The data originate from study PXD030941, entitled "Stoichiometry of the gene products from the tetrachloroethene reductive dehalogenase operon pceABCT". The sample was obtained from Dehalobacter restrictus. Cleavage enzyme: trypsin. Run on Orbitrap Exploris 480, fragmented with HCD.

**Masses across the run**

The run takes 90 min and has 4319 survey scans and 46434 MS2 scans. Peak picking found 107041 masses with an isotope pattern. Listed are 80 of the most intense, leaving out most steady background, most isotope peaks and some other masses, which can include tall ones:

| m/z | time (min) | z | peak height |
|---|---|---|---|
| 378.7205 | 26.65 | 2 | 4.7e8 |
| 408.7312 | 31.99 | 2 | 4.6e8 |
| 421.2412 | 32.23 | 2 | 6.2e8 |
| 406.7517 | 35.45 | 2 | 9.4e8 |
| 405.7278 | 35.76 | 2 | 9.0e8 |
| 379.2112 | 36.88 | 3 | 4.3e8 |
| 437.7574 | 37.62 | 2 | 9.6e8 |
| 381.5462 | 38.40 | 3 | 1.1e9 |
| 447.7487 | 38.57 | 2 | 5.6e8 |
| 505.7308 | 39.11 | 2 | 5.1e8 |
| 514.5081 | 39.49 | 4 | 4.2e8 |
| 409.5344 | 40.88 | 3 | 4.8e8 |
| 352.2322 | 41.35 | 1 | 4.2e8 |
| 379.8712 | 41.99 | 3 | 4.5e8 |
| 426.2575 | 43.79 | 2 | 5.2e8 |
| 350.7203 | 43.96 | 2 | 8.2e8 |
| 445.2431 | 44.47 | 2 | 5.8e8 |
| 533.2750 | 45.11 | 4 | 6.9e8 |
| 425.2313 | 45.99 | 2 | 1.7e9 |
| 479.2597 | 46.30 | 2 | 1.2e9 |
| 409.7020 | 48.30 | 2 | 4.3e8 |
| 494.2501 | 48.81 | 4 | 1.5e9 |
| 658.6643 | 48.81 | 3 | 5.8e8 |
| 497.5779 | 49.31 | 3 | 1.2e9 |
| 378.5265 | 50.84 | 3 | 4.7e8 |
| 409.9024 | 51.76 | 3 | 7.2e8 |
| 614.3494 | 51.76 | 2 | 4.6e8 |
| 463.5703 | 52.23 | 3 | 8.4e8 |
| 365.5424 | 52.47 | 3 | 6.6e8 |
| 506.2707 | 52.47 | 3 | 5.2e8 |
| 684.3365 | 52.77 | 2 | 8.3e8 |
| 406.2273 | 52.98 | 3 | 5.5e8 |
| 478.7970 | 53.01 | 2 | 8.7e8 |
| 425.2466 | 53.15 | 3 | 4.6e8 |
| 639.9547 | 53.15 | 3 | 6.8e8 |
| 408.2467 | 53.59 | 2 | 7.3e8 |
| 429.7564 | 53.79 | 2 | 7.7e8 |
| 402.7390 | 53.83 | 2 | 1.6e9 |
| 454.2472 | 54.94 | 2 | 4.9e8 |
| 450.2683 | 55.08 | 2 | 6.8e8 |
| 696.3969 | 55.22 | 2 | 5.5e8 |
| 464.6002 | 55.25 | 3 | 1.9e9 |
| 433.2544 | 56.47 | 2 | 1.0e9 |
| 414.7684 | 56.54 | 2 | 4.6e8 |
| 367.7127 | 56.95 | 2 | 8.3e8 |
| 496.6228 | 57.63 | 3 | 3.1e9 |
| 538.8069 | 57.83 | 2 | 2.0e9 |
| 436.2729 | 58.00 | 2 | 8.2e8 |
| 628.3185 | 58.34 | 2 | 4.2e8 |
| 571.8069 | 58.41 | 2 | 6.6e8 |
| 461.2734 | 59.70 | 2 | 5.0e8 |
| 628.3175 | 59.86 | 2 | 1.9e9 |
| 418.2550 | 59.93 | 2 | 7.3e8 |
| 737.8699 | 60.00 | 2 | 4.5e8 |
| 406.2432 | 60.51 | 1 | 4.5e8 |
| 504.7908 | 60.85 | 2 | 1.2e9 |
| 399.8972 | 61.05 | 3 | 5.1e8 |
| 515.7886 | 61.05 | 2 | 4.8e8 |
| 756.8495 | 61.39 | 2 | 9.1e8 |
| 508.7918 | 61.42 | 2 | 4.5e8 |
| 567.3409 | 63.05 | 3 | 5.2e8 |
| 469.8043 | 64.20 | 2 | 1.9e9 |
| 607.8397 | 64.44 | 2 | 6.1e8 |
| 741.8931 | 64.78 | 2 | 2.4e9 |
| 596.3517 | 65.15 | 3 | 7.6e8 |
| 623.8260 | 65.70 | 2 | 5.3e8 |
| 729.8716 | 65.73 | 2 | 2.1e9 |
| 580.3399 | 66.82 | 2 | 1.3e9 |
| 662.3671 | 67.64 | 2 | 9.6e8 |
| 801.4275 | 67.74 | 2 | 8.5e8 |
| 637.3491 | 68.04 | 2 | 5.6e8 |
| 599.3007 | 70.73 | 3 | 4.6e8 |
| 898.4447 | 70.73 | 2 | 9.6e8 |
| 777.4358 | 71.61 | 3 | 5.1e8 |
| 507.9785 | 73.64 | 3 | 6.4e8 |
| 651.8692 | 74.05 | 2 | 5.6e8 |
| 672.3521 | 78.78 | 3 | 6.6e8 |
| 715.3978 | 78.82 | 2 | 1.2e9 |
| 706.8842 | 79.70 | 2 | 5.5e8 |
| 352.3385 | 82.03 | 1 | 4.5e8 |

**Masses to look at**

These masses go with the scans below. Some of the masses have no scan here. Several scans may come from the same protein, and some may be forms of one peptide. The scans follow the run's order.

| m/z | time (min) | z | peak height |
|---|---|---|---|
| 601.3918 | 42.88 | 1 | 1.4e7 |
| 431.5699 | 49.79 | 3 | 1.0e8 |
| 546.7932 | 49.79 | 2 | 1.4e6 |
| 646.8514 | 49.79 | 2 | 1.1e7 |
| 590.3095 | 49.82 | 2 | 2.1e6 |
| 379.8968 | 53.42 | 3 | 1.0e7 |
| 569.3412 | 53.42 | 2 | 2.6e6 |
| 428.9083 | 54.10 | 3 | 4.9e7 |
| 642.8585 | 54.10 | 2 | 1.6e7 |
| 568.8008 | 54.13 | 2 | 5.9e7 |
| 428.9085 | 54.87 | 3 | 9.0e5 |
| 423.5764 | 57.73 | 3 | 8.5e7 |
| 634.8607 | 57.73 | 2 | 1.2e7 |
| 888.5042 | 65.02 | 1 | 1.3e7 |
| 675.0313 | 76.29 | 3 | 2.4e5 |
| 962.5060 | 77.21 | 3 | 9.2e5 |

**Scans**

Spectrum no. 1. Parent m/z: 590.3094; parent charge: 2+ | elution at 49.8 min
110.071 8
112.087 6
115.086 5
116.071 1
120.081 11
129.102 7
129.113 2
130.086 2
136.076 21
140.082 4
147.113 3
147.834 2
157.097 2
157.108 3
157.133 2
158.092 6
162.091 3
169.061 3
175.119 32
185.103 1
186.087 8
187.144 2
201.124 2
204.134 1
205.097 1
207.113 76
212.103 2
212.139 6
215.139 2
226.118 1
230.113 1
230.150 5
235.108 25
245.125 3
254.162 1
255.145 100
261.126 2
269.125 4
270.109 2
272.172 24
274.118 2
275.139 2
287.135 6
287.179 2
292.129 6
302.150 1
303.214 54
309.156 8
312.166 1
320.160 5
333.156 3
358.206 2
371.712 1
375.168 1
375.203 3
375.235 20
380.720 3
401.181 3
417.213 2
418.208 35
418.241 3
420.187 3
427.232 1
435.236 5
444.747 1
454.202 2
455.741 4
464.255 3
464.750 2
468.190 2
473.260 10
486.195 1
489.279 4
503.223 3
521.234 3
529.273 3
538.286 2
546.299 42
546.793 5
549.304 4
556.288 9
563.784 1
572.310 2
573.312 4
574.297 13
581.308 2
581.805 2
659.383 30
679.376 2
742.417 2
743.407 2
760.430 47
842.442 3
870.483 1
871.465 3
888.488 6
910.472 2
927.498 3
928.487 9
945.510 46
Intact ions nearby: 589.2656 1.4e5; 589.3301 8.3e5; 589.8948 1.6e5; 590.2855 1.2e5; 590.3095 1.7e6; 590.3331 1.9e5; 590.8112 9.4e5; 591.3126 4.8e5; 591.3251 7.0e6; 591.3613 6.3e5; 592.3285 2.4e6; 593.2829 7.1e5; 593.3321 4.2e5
Candidate sequences:
#1 SFGQTLGADKR	0.99
Interpreted peaks:
207.113 a2+
303.214 y2+
760.430 y7+
945.510 y9+
546.299 y5+
175.119 y1+
659.383 y6+
235.108 b2+
120.081 imm(F)
473.260 y9++
928.487 y9-NH3+
186.087 internal GQ
888.488 y8+
158.092 y1-NH3+
112.087 imm(R-NH3)
292.129 b3+
287.135 internal GQT
546.793 y10++
269.125 internal GQT-H2O
489.279 y4+
927.498 y9-H2O+
464.255 y9-H2O++
521.234 b5+
418.241 y3+
157.108 y1-H2O+
333.156 internal FGQ
380.720 y7++
420.187 b4+
871.465 y8-NH3+
503.223 b5-H2O+
529.273 y5-NH3+
464.750 y9-NH3++
742.417 y7-H2O+
187.144 internal TL-CO
215.139 internal TL
743.407 y7-NH3+
129.113 imm(R)
212.103 internal QT-H2O
581.805 parent-H2O++ M+1
581.308 parent-H2O++
274.118 b3-H2O+
205.097 internal FG
870.483 y8-H2O+
371.712 y7-H2O++
444.747 y8++
230.113 internal QT

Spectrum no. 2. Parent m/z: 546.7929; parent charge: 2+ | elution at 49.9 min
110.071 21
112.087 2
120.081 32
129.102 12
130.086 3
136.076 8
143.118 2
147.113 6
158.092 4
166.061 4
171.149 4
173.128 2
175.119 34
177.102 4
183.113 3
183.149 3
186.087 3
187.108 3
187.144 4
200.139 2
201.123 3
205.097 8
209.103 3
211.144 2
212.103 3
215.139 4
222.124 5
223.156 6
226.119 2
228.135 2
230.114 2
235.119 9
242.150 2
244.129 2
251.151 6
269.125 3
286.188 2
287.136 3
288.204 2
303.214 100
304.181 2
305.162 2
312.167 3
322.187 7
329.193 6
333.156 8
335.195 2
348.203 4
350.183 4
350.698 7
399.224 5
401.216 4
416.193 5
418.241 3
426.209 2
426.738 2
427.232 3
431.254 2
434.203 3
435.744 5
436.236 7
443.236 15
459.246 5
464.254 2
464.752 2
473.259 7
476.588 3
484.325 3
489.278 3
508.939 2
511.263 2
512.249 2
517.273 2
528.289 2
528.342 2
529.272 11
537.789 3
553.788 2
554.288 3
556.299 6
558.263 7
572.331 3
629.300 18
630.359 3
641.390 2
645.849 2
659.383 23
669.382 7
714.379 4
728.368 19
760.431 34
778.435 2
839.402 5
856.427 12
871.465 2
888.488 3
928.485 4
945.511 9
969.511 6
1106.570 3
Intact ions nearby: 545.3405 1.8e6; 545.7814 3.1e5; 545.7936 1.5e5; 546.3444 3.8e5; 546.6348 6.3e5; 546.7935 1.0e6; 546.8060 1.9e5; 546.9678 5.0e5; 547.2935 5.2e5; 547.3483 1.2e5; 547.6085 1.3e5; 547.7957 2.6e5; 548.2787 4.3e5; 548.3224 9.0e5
Against scan 1, this peptide measures about 87.03 Da lighter. Recurring here: that scan's y2+, y3+, y4+, y6+, y7+, y8+, y9+ and y9++. Shifted by that mass: that scan's b3+ to 205.097 (b2+ here), b4+ to 333.156 (b3+ here), b5+ to 434.203 (b4+ here).
Candidate sequences:
#1 FGQTLGADKR	0.99
Interpreted peaks:
303.214 y2+
760.431 y7+
175.119 y1+
120.081 imm(F)
659.383 y6+
529.272 b5-H2O+
945.511 y9+
205.097 b2+
333.156 b3+
436.236 y8-NH3++
473.259 y9++
435.744 y8-H2O++
416.193 b4-H2O+
177.102 a2+
215.139 internal TL
158.092 y1-NH3+
401.216 y3-NH3+
928.485 y9-NH3+
187.144 internal TL-CO
888.488 y8+
418.241 y3+
434.203 b4+
287.136 internal GQT
186.087 internal GQ
269.125 internal GQT-H2O
537.789 parent-H2O++
212.103 internal QT-H2O
489.278 y4+
871.465 y8-NH3+
464.752 y9-H2O++ M+1
112.087 imm(R-NH3)
244.129 internal DK
528.289 y5-H2O+
286.188 y2-NH3+
464.254 y9-H2O++
242.150 internal LGA
230.114 internal QT
305.162 a3+

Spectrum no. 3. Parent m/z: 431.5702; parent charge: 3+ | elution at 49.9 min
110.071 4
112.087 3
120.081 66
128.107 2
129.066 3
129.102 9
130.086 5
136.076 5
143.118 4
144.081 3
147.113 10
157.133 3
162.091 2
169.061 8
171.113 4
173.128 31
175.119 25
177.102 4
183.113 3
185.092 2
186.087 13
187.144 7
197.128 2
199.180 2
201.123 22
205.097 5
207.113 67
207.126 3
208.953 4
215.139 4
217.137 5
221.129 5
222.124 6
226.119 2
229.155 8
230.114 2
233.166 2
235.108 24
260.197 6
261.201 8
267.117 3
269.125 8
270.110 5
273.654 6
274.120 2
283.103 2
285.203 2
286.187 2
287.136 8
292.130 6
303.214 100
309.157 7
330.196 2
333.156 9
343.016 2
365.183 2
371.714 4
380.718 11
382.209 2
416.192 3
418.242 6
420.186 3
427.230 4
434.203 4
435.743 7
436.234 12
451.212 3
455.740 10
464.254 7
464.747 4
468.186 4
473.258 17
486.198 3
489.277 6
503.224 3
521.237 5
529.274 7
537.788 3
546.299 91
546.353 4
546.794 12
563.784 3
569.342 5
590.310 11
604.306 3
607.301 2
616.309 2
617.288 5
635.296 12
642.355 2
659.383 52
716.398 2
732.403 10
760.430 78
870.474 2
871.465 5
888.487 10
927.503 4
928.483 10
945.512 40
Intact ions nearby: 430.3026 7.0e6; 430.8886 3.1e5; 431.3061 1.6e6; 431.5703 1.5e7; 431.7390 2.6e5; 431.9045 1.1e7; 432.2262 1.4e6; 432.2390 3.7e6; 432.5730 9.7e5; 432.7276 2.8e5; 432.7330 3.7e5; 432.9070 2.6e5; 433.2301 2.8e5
Relative to scan 1, the neutral mass is about 113.08 Da heavier. Recurring here: scan 1's y5+, y6+, y7+, y7++, y8+, y9+, y9++ and y10++.
Candidate sequences:
#1 ISFGQTLGADKR	0.99
Interpreted peaks:
303.214 y2+
546.299 y5+
760.430 y7+
207.113 internal SF-CO
120.081 imm(F)
659.383 y6+
945.512 y9+
173.128 a2+
175.119 y1+
235.108 internal SF
201.123 b2+
473.258 y9++
186.087 internal GQ
436.234 y8-NH3++
546.794 y10++
590.310 y11++
380.718 y7++
928.483 y9-NH3+
888.487 y8+
333.156 internal FGQ
287.136 internal GQT
269.125 internal GQT-H2O
435.743 y8-H2O++
464.254 y9-H2O++
529.274 y5-NH3+
187.144 internal TL-CO
418.242 y3+
273.654 y5++
292.130 internal SFG
489.277 y4+
871.465 y8-NH3+
205.097 internal FG
617.288 b6-NH3+
371.714 y7-H2O++
434.203 internal FGQT
143.118 internal LG-CO
927.503 y9-H2O+
177.102 internal FG-CO
464.747 y9-NH3++
215.139 internal TL
171.113 internal LG
537.788 y10-H2O++
420.186 internal SFGQ
183.113 b2-H2O+
129.066 internal GA
112.087 imm(R-NH3)
197.128 internal TL-H2O
616.309 b6-H2O+
285.203 y2-H2O+
274.120 internal SFG-H2O
642.355 y6-NH3+
870.474 y8-H2O+
286.187 y2-NH3+
230.114 internal QT
330.196 y6++

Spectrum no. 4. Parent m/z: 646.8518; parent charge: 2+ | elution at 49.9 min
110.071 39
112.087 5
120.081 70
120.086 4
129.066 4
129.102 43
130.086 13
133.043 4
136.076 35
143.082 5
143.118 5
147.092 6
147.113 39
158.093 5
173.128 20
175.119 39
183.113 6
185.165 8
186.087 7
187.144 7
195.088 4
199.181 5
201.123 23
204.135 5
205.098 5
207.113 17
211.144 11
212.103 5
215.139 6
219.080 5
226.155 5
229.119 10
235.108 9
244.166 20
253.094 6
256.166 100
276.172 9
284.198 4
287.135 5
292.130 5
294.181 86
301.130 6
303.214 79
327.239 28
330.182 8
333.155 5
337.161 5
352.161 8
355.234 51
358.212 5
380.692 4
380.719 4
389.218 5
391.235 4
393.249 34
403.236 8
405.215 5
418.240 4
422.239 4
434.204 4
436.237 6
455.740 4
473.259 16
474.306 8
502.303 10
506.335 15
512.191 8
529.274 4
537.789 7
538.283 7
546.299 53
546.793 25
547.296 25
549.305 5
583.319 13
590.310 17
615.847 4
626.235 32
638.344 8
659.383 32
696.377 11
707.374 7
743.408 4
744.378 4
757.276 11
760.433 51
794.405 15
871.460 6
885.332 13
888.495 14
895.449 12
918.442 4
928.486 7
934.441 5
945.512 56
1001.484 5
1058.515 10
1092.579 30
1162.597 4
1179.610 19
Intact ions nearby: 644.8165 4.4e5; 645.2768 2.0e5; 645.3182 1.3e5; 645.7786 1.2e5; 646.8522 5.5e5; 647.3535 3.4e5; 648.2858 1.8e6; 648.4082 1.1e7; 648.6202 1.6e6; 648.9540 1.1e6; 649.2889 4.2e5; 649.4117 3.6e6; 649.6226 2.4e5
The same neutral mass as scan 3, in a different charge state and at about the same time. Shared peaks include scan 3's y6+, y7+, y7++, y8+, y9+, y9++, y10++ and y11++.
Candidate sequences:
#1 ISFGQTLGADKR	0.99
Interpreted peaks:
303.214 y2+
120.081 imm(F)
945.512 y9+
546.299 y5+
760.433 y7+
175.119 y1+
659.383 y6+
1092.579 y10+
547.296 y10++ M+1
546.793 y10++
201.123 b2+
173.128 a2+
1179.610 y11+
207.113 internal SF-CO
590.310 y11++
473.259 y9++
888.495 y8+
235.108 internal SF
638.344 parent-NH3++
330.182 b3-H2O+
538.283 y10-NH3++
186.087 internal GQ
928.486 y9-NH3+
187.144 internal TL-CO
537.789 y10-H2O++
215.139 internal TL
871.460 y8-NH3+
183.113 b2-H2O+
436.237 y8-NH3++
333.155 internal FGQ
292.130 internal SFG
405.215 b4+
112.087 imm(R-NH3)
287.135 internal GQT
158.093 y1-NH3+
205.098 internal FG
418.240 y3+
129.066 internal GA
529.274 y5-NH3+
743.408 y7-NH3+
434.204 internal FGQT
380.719 y7++

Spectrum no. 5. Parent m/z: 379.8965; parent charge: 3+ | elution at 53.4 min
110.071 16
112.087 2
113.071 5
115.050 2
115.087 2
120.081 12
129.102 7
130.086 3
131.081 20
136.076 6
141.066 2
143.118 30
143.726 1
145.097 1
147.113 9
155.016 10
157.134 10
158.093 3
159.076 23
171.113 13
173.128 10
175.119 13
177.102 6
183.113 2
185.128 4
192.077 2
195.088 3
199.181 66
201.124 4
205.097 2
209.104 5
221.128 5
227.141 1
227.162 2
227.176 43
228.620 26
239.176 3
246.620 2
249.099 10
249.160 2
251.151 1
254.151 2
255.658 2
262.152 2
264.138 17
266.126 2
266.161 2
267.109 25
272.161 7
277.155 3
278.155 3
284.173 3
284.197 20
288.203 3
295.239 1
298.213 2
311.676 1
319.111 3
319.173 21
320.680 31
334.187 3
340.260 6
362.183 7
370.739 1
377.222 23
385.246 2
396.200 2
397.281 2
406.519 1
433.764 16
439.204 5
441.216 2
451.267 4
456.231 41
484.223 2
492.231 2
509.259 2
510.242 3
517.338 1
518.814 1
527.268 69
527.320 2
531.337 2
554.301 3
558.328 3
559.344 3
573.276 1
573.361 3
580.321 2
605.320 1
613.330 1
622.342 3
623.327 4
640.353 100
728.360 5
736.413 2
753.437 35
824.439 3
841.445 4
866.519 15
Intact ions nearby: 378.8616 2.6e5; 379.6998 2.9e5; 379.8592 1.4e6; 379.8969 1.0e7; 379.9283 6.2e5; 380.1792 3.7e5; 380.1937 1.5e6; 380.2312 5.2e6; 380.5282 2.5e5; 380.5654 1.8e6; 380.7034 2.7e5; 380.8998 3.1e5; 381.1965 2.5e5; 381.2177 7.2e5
Candidate sequences:
#1 TGILILAHGSR	0.99
Interpreted peaks:
640.353 y6+
527.268 y5+
199.181 internal IL-CO
227.176 internal IL
456.231 y4+
753.437 y7+
320.680 y6++
143.118 internal GI-CO
228.620 y4++
377.222 y7++
159.076 b2+
319.173 y3+
284.197 internal GIL
131.081 a2+
264.138 y5++
110.071 imm(H)
433.764 y8++
866.519 y8+
171.113 internal GI
175.119 y1+
157.134 internal LA-CO
272.161 b3+
340.260 internal ILI
439.204 y4-NH3+
209.104 internal AH
185.128 internal LA
623.327 y6-NH3+
158.093 y1-NH3+
510.242 y5-NH3+
622.342 y6-H2O+
195.088 internal HG
298.213 internal ILA
254.151 b3-H2O+
262.152 y2+
385.246 b4+
112.087 imm(R-NH3)
397.281 internal GILI
266.126 internal AHG
141.066 b2-H2O+
736.413 y7-NH3+
509.259 y5-H2O+
518.814 y10++
311.676 y6-H2O++

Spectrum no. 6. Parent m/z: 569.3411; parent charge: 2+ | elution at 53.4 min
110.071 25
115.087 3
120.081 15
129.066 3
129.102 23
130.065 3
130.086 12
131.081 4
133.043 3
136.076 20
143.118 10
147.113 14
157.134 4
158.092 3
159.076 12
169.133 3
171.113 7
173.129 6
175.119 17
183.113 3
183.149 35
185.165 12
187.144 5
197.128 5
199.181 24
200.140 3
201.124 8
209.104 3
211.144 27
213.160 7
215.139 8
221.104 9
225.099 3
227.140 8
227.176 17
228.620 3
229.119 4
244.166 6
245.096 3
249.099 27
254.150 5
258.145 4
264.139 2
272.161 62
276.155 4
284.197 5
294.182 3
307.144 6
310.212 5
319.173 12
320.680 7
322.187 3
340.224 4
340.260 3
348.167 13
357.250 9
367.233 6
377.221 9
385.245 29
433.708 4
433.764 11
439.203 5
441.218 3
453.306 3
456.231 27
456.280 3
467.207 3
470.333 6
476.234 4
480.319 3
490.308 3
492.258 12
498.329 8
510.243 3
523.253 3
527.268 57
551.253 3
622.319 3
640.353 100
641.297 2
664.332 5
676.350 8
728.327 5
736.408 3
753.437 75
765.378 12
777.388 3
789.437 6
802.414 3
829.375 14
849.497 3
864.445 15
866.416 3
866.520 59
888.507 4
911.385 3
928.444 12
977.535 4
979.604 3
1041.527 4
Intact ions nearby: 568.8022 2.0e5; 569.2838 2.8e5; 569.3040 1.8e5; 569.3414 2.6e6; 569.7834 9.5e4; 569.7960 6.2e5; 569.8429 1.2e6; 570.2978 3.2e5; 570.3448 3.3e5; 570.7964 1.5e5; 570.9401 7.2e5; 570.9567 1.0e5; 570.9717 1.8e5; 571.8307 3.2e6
Same neutral mass as scan 5, at another charge and at about the same time. Recurring here: scan 5's y5+, y5++, y6+, y6++, y7+, y7++, y8+ and y8++.
Candidate sequences:
#1 TGILILAHGSR	0.99
Interpreted peaks:
640.353 y6+
753.437 y7+
272.161 b3+
866.520 y8+
527.268 y5+
385.245 b4+
456.231 y4+
110.071 imm(H)
199.181 internal IL-CO
175.119 y1+
227.176 internal IL
159.076 b2+
319.173 y3+
433.764 y8++
143.118 internal GI-CO
357.250 a4+
377.221 y7++
498.329 b5+
171.113 internal GI
320.680 y6++
367.233 b4-H2O+
244.166 a3+
470.333 a5+
254.150 b3-H2O+
439.203 y4-NH3+
284.197 internal GIL
131.081 a2+
979.604 y9+
158.092 y1-NH3+
490.308 y9++
322.187 internal LAH
510.243 y5-NH3+
209.104 internal AH
849.497 y8-NH3+
480.319 b5-H2O+
340.260 internal ILI
736.408 y7-NH3+
264.139 y5++

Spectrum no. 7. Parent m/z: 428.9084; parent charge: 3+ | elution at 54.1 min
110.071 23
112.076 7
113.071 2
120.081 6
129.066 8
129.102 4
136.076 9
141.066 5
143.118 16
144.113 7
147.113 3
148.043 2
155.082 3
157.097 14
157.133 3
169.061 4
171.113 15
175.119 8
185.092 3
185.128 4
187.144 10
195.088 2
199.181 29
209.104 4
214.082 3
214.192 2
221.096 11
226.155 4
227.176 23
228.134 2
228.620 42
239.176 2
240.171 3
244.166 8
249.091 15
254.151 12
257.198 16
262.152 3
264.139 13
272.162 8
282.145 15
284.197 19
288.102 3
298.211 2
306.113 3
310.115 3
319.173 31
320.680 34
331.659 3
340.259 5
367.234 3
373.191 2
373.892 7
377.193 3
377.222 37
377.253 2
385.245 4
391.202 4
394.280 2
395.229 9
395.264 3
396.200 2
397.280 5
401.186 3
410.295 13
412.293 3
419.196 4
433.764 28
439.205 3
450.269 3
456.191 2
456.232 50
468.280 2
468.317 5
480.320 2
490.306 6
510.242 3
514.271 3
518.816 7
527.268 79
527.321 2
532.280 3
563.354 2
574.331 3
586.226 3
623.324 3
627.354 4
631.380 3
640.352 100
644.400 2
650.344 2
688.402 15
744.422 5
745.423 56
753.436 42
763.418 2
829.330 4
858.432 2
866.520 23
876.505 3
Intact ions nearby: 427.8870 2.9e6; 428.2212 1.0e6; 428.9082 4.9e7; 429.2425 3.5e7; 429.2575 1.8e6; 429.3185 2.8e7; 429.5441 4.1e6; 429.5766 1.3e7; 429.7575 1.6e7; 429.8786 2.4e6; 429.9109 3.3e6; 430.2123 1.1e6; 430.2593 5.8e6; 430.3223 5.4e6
Compared with scan 5, the neutral mass is about 147.04 Da heavier. Recurring here: scan 5's y5++, y6+, y6++, y7+, y7++, y8+, y8++ and y10++. Moved by the same mass: that scan's b2+ to 306.113 (b3+ here), b3+ to 419.196 (b4+ here), b4+ to 532.280 (b5+ here).
Candidate sequences:
#1 M(ox)TGILILAHGSR	0.99
Interpreted peaks:
640.352 y6+
527.268 y5+
456.232 y4+
753.436 y7+
228.620 y4++
377.222 y7++
320.680 y6++
319.173 y3+
199.181 internal IL-CO
433.764 y8++
227.176 internal IL
866.520 y8+
110.071 imm(H)
284.197 internal GIL
143.118 internal GI-CO
249.091 b2+
171.113 internal GI
264.139 y5++
254.151 internal TGI-H2O
221.096 a2+
175.119 y1+
272.162 internal TGI
518.816 y10++
490.306 y9++
340.259 internal ILI
397.280 internal GILI
185.128 internal LA
419.196 b4+
627.354 b6-H2O+
209.104 internal AH
385.245 internal TGIL
391.202 a4+
306.113 b3+
262.152 y2+
514.271 b5-H2O+
185.092 b2-CH4SO+
439.205 y4-NH3+
288.102 b3-H2O+
401.186 b4-H2O+
510.242 y5-NH3+
623.324 y6-NH3+
532.280 b5+
157.133 internal LA-CO
195.088 internal HG
298.211 internal ILA
468.280 b5-CH4SO+

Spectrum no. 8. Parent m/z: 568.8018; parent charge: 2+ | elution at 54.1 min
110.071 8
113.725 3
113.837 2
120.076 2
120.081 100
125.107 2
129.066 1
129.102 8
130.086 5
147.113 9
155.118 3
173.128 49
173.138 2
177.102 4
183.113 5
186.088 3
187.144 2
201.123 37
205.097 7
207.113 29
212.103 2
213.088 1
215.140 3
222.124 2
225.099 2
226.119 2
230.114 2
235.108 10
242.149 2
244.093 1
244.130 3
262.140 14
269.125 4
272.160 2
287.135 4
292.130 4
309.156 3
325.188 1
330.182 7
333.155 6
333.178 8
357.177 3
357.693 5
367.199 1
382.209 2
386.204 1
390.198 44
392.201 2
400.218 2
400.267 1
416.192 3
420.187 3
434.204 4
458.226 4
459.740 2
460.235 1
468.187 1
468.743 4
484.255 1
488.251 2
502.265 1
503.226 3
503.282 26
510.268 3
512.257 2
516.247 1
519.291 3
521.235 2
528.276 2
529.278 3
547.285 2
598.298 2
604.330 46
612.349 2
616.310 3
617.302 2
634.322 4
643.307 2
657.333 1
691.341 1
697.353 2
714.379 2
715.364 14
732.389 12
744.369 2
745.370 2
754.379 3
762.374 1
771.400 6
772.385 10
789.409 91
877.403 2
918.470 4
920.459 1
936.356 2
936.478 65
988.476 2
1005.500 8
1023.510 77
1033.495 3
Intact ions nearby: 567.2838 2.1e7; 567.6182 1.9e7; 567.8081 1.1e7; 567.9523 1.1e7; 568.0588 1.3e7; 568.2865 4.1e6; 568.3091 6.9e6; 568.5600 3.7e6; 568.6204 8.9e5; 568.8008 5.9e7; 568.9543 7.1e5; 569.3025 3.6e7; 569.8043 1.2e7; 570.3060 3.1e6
Relative to scan 3, this peptide measures about 156.10 Da lighter. Shared peaks include scan 3's b2+. Moved by the same mass: scan 3's y2+ to 147.113 (y1+ here), y3+ to 262.140 (y2+ here), y4+ to 333.178 (y3+ here), y5+ to 390.198 (y4+ here), y6+ to 503.282 (y5+ here).
Candidate sequences:
#1 ISFGQTLGADK	0.99
Interpreted peaks:
120.081 imm(F)
789.409 y8+
1023.510 y10+
936.478 y9+
173.128 a2+
604.330 y6+
390.198 y4+
201.123 b2+
207.113 internal SF-CO
503.282 y5+
262.140 y2+
715.364 y7-NH3+
732.389 y7+
235.108 internal SF
772.385 y8-NH3+
147.113 y1+
333.178 y3+
129.102 y1-H2O+
1005.500 y10-H2O+
205.097 internal FG
330.182 b3-H2O+
333.155 internal FGQ
771.400 y8-H2O+
130.086 y1-NH3+
183.113 b2-H2O+
357.693 y7-H2O++
287.135 internal GQT
918.470 y9-H2O+
468.743 y9++
434.204 internal FGQT
634.322 b6+
177.102 internal FG-CO
269.125 internal GQT-H2O
292.130 internal SFG
186.088 internal GQ
420.187 internal SFGQ
215.140 internal TL
357.177 internal LGAD
616.310 b6-H2O+
244.130 y2-H2O+
714.379 y7-H2O+
230.114 internal QT
187.144 internal TL-CO
272.160 internal TLG
212.103 internal QT-H2O
459.740 y9-H2O++
400.218 internal GQTL
512.257 y10++
242.149 internal LGA
516.247 b5-NH3+
386.204 y8-H2O++
129.066 internal GA
244.093 internal GAD

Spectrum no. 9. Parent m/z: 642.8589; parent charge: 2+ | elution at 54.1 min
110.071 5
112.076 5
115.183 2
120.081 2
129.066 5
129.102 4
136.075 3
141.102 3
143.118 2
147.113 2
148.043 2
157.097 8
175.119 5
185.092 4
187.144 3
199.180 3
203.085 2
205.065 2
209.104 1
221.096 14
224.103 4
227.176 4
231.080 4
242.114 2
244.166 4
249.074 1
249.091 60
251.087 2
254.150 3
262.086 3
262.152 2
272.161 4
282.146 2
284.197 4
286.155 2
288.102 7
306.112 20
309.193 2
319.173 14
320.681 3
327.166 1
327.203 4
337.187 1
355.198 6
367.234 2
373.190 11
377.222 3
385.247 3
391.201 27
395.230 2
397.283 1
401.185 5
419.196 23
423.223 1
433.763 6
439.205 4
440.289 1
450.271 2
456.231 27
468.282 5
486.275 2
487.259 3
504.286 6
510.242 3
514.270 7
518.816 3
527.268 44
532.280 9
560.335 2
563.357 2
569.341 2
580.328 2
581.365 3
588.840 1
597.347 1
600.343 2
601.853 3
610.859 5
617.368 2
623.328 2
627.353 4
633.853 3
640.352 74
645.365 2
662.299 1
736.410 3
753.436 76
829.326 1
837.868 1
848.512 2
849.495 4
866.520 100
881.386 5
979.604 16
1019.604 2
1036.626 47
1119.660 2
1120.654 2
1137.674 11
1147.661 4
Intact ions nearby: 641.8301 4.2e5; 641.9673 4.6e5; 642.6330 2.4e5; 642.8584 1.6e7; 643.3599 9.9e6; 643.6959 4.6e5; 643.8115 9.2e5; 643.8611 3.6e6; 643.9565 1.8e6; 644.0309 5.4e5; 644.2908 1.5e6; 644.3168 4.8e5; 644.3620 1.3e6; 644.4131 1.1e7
The same neutral mass as scan 7, at another charge and at about the same time. Shared peaks include scan 7's y5+, y6+, y6++, y7+, y7++, y8+, y8++ and y10++.
Candidate sequences:
#1 M(ox)TGILILAHGSR	0.99
Interpreted peaks:
866.520 y8+
753.436 y7+
640.352 y6+
249.091 b2+
1036.626 y10+
527.268 y5+
391.201 a4+
456.231 y4+
419.196 b4+
306.112 b3+
979.604 y9+
319.173 y3+
221.096 a2+
1137.674 y11+
532.280 b5+
288.102 b3-H2O+
514.270 b5-H2O+
355.198 b4-CH4SO+
504.286 a5+
433.763 y8++
401.185 b4-H2O+
610.859 parent-CH4SO++
468.282 b5-CH4SO+
110.071 imm(H)
175.119 y1+
231.080 b2-H2O+
439.205 y4-NH3+
849.495 y8-NH3+
627.353 b6-H2O+
185.092 b2-CH4SO+
284.197 internal GIL
227.176 internal IL
272.161 internal TGI
736.410 y7-NH3+
633.853 parent-H2O++
254.150 internal TGI-H2O
581.365 b6-CH4SO+
385.247 internal TGIL
199.180 internal IL-CO
377.222 y7++
320.681 y6++
510.242 y5-NH3+
518.816 y10++
1019.604 y10-NH3+
645.365 b6+
560.335 y11-H2O++
569.341 y11++
623.328 y6-NH3+
242.114 b3-CH4SO+
1120.654 y11-NH3+
617.368 a6+
262.152 y2+
1119.660 y11-H2O+
848.512 y8-H2O+
209.104 internal AH
397.283 internal GILI

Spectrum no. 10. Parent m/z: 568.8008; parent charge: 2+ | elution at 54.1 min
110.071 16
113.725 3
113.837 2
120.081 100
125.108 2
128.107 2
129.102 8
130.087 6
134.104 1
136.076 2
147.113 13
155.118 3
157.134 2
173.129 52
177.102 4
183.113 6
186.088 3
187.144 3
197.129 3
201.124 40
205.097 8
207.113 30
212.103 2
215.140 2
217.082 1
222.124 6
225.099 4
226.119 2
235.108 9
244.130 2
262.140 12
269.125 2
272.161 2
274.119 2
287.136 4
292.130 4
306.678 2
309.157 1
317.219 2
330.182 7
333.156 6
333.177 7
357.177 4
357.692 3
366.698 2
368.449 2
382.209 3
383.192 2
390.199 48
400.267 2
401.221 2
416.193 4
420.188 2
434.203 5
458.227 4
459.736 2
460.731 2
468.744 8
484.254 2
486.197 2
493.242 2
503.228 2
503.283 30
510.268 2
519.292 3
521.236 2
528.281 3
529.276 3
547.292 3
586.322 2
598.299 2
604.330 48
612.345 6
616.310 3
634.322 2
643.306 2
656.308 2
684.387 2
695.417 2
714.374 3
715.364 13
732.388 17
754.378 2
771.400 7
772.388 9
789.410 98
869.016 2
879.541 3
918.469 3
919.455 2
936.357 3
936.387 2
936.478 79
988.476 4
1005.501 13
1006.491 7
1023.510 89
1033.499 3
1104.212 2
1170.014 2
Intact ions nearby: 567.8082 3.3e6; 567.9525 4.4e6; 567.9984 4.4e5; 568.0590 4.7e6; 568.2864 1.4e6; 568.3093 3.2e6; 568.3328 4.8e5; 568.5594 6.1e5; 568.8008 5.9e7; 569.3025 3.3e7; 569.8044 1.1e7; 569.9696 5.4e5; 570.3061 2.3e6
The same precursor as scan 8 and at about the same time. Shared peaks include that scan's y4+, y5+, y6+, y7+, y8+, y9+, y9++ and y10+.
Candidate sequences:
#1 ISFGQTLGADK	0.99
Interpreted peaks:
120.081 imm(F)
789.410 y8+
1023.510 y10+
936.478 y9+
173.129 a2+
390.199 y4+
604.330 y6+
201.124 b2+
503.283 y5+
207.113 internal SF-CO
732.388 y7+
715.364 y7-NH3+
147.113 y1+
1005.501 y10-H2O+
262.140 y2+
235.108 internal SF
772.388 y8-NH3+
129.102 y1-H2O+
468.744 y9++
205.097 internal FG
330.182 b3-H2O+
333.177 y3+
1006.491 y10-NH3+
771.400 y8-H2O+
333.156 internal FGQ
183.113 b2-H2O+
130.087 y1-NH3+
434.203 internal FGQT
177.102 internal FG-CO
357.177 internal LGAD
287.136 internal GQT
292.130 internal SFG
186.088 internal GQ
714.374 y7-H2O+
357.692 y7-H2O++
616.310 b6-H2O+
918.469 y9-H2O+
187.144 internal TL-CO
197.129 internal TL-H2O
215.140 internal TL
919.455 y9-NH3+
269.125 internal GQT-H2O
420.188 internal SFGQ
274.119 internal SFG-H2O
586.322 y6-H2O+
244.130 y2-H2O+
272.161 internal TLG
459.736 y9-H2O++
634.322 b6+
366.698 y7++

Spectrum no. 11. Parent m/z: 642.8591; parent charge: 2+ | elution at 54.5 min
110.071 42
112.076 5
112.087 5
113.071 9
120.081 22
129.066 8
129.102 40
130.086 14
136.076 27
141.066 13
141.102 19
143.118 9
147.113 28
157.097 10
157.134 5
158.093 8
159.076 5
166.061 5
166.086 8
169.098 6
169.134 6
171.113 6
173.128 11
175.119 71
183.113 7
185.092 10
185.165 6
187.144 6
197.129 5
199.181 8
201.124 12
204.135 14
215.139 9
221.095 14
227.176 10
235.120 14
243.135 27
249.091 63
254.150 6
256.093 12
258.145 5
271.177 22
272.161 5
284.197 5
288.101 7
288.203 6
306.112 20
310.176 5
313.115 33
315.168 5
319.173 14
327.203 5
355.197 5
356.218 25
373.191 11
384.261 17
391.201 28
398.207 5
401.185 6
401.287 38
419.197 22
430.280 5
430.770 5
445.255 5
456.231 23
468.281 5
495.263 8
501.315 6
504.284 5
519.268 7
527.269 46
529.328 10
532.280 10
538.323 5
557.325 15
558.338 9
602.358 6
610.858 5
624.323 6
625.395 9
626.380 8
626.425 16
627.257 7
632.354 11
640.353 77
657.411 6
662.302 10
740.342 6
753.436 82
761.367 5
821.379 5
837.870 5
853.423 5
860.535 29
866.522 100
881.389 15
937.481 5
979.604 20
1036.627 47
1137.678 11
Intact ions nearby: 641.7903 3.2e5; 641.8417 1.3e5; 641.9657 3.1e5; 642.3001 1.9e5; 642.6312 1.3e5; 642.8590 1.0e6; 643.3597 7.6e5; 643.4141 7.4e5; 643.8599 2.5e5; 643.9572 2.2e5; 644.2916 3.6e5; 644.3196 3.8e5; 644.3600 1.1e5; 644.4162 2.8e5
The same neutral mass as scan 7, in a different charge state and at about the same time. The peaks in common include scan 7's b5+, y1+, y3+, y4+, y5+, y6+, y7+ and y8+.
Candidate sequences:
#1 M(ox)TGILILAHGSR	0.99
Interpreted peaks:
866.522 y8+
753.436 y7+
640.353 y6+
175.119 y1+
249.091 b2+
1036.627 y10+
527.269 y5+
110.071 imm(H)
391.201 a4+
456.231 y4+
419.197 b4+
306.112 b3+
979.604 y9+
319.173 y3+
221.095 a2+
141.066 internal TG-H2O
1137.678 y11+
227.176 internal IL
532.280 b5+
185.092 b2-CH4SO+
143.118 internal GI-CO
158.093 y1-NH3+
199.181 internal IL-CO
288.101 b3-H2O+
171.113 internal GI
401.185 b4-H2O+
254.150 internal TGI-H2O
468.281 b5-CH4SO+
159.076 internal TG
610.858 parent-CH4SO++
284.197 internal GIL
272.161 internal TGI
112.087 imm(R-NH3)
504.284 a5+
355.197 b4-CH4SO+

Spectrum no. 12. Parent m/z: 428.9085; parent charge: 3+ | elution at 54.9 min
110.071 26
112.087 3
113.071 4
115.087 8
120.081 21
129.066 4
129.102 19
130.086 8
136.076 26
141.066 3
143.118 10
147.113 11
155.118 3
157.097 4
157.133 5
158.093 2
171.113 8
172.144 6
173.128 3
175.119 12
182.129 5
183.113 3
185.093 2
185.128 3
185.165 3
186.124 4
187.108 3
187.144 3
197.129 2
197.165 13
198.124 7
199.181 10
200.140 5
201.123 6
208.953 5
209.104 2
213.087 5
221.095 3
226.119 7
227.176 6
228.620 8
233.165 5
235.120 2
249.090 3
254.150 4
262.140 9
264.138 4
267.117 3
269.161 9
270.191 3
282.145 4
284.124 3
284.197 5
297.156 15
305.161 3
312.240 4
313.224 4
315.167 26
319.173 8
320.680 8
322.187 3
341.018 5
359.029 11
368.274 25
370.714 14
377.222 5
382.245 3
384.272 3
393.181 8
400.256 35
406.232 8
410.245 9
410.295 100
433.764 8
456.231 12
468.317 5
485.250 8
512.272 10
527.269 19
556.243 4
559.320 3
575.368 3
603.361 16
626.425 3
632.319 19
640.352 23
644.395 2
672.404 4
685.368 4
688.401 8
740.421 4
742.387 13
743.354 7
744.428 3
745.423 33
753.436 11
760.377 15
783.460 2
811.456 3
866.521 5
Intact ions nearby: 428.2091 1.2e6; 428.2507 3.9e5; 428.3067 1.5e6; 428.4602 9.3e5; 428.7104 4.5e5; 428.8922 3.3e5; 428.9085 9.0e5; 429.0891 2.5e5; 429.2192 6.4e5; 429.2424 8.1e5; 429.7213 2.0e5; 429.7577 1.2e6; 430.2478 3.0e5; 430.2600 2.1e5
Same neutral mass as scan 11, at another charge and at about the same time. The peaks in common include that scan's b2+, y1+, y3+, y4+, y5+, y6+, y7+ and y8+.
Candidate sequences:
#1 M(ox)TGILILAHGSR	0.99
Interpreted peaks:
110.071 imm(H)
640.352 y6+
527.269 y5+
175.119 y1+
456.231 y4+
753.436 y7+
228.620 y4++
320.680 y6++
319.173 y3+
433.764 y8++
866.521 y8+
377.222 y7++
264.138 y5++
249.090 b2+
112.087 imm(R-NH3)
221.095 a2+
158.093 y1-NH3+
185.093 b2-CH4SO+
Probable second peptide in the scan: RYGLLHAPDMYMDK (4+), giving y1+ 147.113, y2+ 262.140, y3+ 393.181, y4+ 556.243, b5+ 603.361, b6+ 740.421, b7+ 811.456

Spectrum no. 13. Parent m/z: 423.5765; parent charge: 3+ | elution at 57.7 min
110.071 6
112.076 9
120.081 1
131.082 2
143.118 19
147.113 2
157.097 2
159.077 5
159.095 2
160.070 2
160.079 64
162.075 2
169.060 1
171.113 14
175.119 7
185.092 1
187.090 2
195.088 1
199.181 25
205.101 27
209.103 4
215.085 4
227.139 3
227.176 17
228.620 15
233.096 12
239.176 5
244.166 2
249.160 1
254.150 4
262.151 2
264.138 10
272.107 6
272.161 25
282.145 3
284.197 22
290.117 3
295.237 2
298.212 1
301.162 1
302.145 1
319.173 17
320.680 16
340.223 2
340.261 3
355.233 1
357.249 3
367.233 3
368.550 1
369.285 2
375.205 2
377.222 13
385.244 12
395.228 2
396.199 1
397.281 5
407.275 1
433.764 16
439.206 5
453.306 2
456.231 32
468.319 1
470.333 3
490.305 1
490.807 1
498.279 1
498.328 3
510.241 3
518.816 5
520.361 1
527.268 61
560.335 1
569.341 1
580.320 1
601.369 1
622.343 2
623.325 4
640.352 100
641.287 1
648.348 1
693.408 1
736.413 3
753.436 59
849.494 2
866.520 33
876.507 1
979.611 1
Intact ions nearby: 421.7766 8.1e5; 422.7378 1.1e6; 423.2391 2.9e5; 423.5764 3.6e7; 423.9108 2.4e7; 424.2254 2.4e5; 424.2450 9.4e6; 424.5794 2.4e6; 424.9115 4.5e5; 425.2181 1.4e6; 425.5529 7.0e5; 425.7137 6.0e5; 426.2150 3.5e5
Relative to scan 9, this peptide measures about 16.00 Da lighter. Recurring here: that scan's y6++, y7+, y7++, y8+, y8++, y9+, y10++ and y11++. Moved by the same mass: scan 9's b2+ to 233.096, b3+ to 290.117.
Candidate sequences:
#1 MTGILILAHGSR	0.99
Interpreted peaks:
640.352 y6+
527.268 y5+
753.436 y7+
866.520 y8+
456.231 y4+
205.101 a2+
272.161 internal TGI
199.181 internal IL-CO
284.197 internal GIL
143.118 internal GI-CO
227.176 internal IL
319.173 y3+
320.680 y6++
433.764 y8++
228.620 y4++
171.113 internal GI
377.222 y7++
233.096 b2+
385.244 internal TGIL
264.138 y5++
175.119 y1+
272.107 b3-H2O+
110.071 imm(H)
518.816 y10++
439.206 y4-NH3+
159.077 internal TG
397.281 internal GILI
623.325 y6-NH3+
254.150 internal TGI-H2O
215.085 b2-H2O+
209.103 internal AH
340.261 internal ILI
510.241 y5-NH3+
736.413 y7-NH3+
290.117 b3+
849.494 y8-NH3+
622.343 y6-H2O+
131.082 internal TG-CO
262.151 y2+
298.212 internal ILA
195.088 internal HG
560.335 y11-H2O++
490.807 y9++ M+1
490.305 y9++
498.279 b5-H2O+
979.611 y9+
302.145 y3-NH3+
569.341 y11++
301.162 y3-H2O+

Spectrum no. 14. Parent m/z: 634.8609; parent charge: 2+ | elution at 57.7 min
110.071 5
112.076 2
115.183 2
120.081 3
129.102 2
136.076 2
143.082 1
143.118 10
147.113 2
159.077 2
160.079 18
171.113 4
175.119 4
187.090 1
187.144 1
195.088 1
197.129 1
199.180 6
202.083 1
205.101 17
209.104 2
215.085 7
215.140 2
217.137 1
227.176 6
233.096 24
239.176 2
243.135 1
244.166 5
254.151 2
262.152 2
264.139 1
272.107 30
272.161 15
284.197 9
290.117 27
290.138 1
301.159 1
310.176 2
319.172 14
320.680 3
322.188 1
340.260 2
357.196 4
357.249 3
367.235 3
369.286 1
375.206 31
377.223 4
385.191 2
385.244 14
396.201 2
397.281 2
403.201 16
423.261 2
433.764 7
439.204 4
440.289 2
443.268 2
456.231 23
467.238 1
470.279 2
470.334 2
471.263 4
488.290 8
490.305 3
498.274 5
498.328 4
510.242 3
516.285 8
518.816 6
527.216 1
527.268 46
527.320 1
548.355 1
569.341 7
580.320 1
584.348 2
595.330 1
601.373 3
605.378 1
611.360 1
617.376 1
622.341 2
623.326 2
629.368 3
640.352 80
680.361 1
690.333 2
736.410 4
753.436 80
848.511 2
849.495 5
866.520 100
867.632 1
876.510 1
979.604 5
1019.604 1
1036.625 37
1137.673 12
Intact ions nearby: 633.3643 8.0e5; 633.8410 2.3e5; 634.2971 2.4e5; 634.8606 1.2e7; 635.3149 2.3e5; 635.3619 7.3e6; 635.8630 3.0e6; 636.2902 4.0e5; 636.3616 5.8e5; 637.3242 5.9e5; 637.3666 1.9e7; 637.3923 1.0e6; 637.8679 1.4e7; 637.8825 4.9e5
The same neutral mass as scan 13, at another charge and at about the same time. The peaks in common include scan 13's y7+, y7++, y8+, y8++, y9+, y9++, y10++ and y11++.
Candidate sequences:
#1 MTGILILAHGSR	0.99
Interpreted peaks:
866.520 y8+
640.352 y6+
753.436 y7+
527.268 y5+
1036.625 y10+
375.206 a4+
272.107 b3-H2O+
290.117 b3+
233.096 b2+
456.231 y4+
205.101 a2+
403.201 b4+
272.161 internal TGI
319.172 y3+
385.244 internal TGIL
1137.673 y11+
143.118 internal GI-CO
284.197 internal GIL
516.285 b5+
488.290 a5+
433.764 y8++
215.085 b2-H2O+
569.341 y11++
227.176 internal IL
518.816 y10++
199.180 internal IL-CO
979.604 y9+
849.495 y8-NH3+
110.071 imm(H)
498.274 b5-H2O+
175.119 y1+
377.223 y7++
171.113 internal GI
439.204 y4-NH3+
736.410 y7-NH3+
320.680 y6++
510.242 y5-NH3+
601.373 a6+
490.305 y9++
629.368 b6+
385.191 b4-H2O+
397.281 internal GILI
623.326 y6-NH3+
254.151 internal TGI-H2O
848.511 y8-H2O+
622.341 y6-H2O+
340.260 internal ILI
262.152 y2+
209.104 internal AH
159.077 internal TG
1019.604 y10-NH3+
611.360 b6-H2O+
322.188 internal LAH
301.159 y3-H2O+
195.088 internal HG

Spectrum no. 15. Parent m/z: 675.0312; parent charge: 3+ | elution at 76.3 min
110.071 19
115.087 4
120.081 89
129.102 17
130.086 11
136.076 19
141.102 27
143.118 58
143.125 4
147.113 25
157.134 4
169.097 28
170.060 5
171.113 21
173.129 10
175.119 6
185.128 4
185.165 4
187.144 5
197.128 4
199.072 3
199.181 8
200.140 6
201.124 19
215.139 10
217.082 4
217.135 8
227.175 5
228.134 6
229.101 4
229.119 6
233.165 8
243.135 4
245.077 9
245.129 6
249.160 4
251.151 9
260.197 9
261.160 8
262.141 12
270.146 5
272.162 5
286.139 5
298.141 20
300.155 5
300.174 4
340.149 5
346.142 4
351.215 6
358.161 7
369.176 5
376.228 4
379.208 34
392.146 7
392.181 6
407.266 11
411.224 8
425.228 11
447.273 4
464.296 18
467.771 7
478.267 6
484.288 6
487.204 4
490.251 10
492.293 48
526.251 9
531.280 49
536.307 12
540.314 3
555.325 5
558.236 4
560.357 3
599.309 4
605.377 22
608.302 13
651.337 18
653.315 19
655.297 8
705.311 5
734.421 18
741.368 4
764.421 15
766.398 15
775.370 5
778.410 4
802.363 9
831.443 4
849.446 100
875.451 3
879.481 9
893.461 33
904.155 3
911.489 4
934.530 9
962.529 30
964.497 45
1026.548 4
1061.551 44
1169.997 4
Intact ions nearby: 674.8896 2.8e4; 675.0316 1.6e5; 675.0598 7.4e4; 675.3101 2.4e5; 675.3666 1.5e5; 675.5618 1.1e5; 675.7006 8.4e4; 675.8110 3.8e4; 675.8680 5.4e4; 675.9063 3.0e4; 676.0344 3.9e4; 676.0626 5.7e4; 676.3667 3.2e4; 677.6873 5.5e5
Candidate sequences:
#1 AGIHILEDIPAEIDEFLK	0.99
Interpreted peaks:
849.446 b8+
120.081 imm(F)
143.118 internal GI-CO
531.280 y9++
492.293 b5+
964.497 y8+
1061.551 y9+
379.208 b4+
893.461 y7+
962.529 b9+
169.097 internal PA
141.102 internal PA-CO
147.113 y1+
605.377 b6+
171.113 internal GI
298.141 internal PAE
201.124 internal DI-CO
110.071 imm(H)
734.421 b7+
651.337 y5+
464.296 a5+
129.102 y1-H2O+
764.421 y6+
766.398 y13++
536.307 y4+
407.266 y3+
425.228 b8++
130.086 y1-NH3+
215.139 internal LE-CO
934.530 a9+
526.251 internal PAEID
245.077 internal ED
251.151 internal IH
260.197 y2+
411.224 internal IPAE
233.165 internal FL-CO
199.181 internal IL-CO
655.297 internal PAEIDE
261.160 internal FL
358.161 internal LED
392.146 internal DEF
229.119 internal DI
351.215 a4+
340.149 internal LED-H2O
227.175 internal IL
243.135 internal LE
217.082 internal ED-CO
487.204 internal EIDE
831.443 b8-H2O+
875.451 y7-H2O+

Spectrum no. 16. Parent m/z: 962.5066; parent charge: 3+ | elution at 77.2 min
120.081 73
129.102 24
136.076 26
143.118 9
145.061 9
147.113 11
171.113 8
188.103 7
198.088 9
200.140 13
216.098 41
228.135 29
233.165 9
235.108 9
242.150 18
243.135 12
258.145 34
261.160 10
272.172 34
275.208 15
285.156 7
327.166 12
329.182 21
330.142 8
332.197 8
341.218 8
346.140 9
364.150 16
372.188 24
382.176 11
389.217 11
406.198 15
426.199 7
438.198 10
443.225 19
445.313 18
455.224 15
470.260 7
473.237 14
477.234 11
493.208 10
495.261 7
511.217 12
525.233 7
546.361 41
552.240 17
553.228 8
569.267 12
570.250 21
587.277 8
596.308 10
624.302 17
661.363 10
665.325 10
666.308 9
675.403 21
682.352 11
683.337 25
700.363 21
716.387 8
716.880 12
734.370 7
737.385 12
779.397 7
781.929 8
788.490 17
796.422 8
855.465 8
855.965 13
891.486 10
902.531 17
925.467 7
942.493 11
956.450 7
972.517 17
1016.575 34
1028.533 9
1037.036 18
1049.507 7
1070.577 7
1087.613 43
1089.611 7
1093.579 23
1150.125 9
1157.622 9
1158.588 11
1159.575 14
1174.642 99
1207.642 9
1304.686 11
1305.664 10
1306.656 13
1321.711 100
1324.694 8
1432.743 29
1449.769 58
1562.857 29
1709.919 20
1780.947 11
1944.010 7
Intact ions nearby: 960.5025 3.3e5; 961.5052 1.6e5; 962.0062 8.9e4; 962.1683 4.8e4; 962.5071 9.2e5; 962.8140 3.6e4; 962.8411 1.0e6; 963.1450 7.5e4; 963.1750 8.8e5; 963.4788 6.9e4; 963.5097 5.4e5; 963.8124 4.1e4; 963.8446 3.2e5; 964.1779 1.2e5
Candidate sequences:
#1 SGLNTNLIEYAFLQFSANNLETGLKK	0.99
Interpreted peaks:
1321.711 y12+
1174.642 y11+
120.081 imm(F)
1449.769 y13+
1087.613 y10+
216.098 internal NT
546.361 y5+
1016.575 y9+
258.145 b3+
1562.857 y14+
228.135 internal LN
1432.743 y13-NH3+
136.076 imm(Y)
683.337 b7-NH3+
372.188 b4+
129.102 y1-H2O+
1093.579 y19++
675.403 y6+
570.250 b6-NH3+
700.363 b7+
329.182 internal LNT
1709.919 y15+
443.225 internal LNTN
1037.036 y18++
445.313 y4+
242.150 internal LQ
902.531 y8+
972.517 y17++
788.490 y7+
364.150 internal EYA
275.208 y2+
406.198 internal IEY
455.224 b5-H2O+
1159.575 b11-NH3+
473.237 b5+
855.965 y15++ M+1
200.140 internal LN-CO
511.217 internal EYAF
716.880 y13-NH3++
569.267 b6-H2O+
243.135 internal IE
147.113 y1+
1158.588 b11-H2O+
477.234 internal IEYA
1304.686 y12-NH3+
1780.947 y16+
382.176 internal YAF
942.493 b9+
682.352 b7-H2O+
389.217 internal FLQ
661.363 y12++
261.160 internal FL
1150.125 y20++
145.061 b2+
198.088 internal NT-H2O
233.165 internal FL-CO
235.108 internal YA
346.140 internal EYA-H2O
1157.622 y11-NH3+
1028.533 y18-NH3++
143.118 internal GL-CO
796.422 b8-NH3+
330.142 internal NTN
781.929 y14++
716.387 y13-H2O++
587.277 b6+
855.465 y15++
171.113 internal GL
341.218 internal NLI
332.197 internal AFL
285.156 internal GLN
925.467 b9-NH3+
188.103 internal NT-CO
470.260 internal NLIE
495.261 internal YAFL
1944.010 y17+
1070.577 y10-NH3+

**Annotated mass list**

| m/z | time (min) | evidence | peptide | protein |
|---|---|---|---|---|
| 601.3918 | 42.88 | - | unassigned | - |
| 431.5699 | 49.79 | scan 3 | ISFGQTLGADKR | Cobalamin biosynthesis protein CbiX (A0A857DN39) |
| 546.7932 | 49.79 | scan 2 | FGQTLGADKR | Cobalamin biosynthesis protein CbiX (A0A857DN39) |
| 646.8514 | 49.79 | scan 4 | ISFGQTLGADKR | Cobalamin biosynthesis protein CbiX (A0A857DN39) |
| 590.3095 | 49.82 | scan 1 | SFGQTLGADKR | Cobalamin biosynthesis protein CbiX (A0A857DN39) |
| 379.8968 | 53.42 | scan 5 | TGILILAHGSR | Cobalamin biosynthesis protein CbiX (A0A857DN39) |
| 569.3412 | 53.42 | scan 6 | TGILILAHGSR | Cobalamin biosynthesis protein CbiX (A0A857DN39) |
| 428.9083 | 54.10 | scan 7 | M(ox)TGILILAHGSR | Cobalamin biosynthesis protein CbiX (A0A857DN39) |
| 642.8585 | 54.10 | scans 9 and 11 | M(ox)TGILILAHGSR | Cobalamin biosynthesis protein CbiX (A0A857DN39) |
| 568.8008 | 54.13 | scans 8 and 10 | ISFGQTLGADK | Cobalamin biosynthesis protein CbiX (A0A857DN39) |
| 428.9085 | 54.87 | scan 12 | M(ox)TGILILAHGSR | Cobalamin biosynthesis protein CbiX (A0A857DN39) |
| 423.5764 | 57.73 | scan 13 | MTGILILAHGSR | Cobalamin biosynthesis protein CbiX (A0A857DN39) |
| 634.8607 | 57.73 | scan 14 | MTGILILAHGSR | Cobalamin biosynthesis protein CbiX (A0A857DN39) |
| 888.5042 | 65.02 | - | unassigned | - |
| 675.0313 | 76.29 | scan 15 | AGIHILEDIPAEIDEFLK | Cobalamin biosynthesis protein CbiX (A0A857DN39) |
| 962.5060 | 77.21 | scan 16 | SGLNTNLIEYAFLQFSANNLETGLKK | Cobalamin biosynthesis protein CbiX (A0A857DN39) |

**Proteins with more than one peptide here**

- Scans 1, 2, 3, 4, 5, 6, 7, 8, 9, 10, 11, 12, 13, 14, 15 and 16: 8 peptides of Cobalamin biosynthesis protein CbiX (GQ588_14570, A0A857DN39). These scans cover residues 1-12, 33-58, 76-93 and 100-111 of its 131 residues.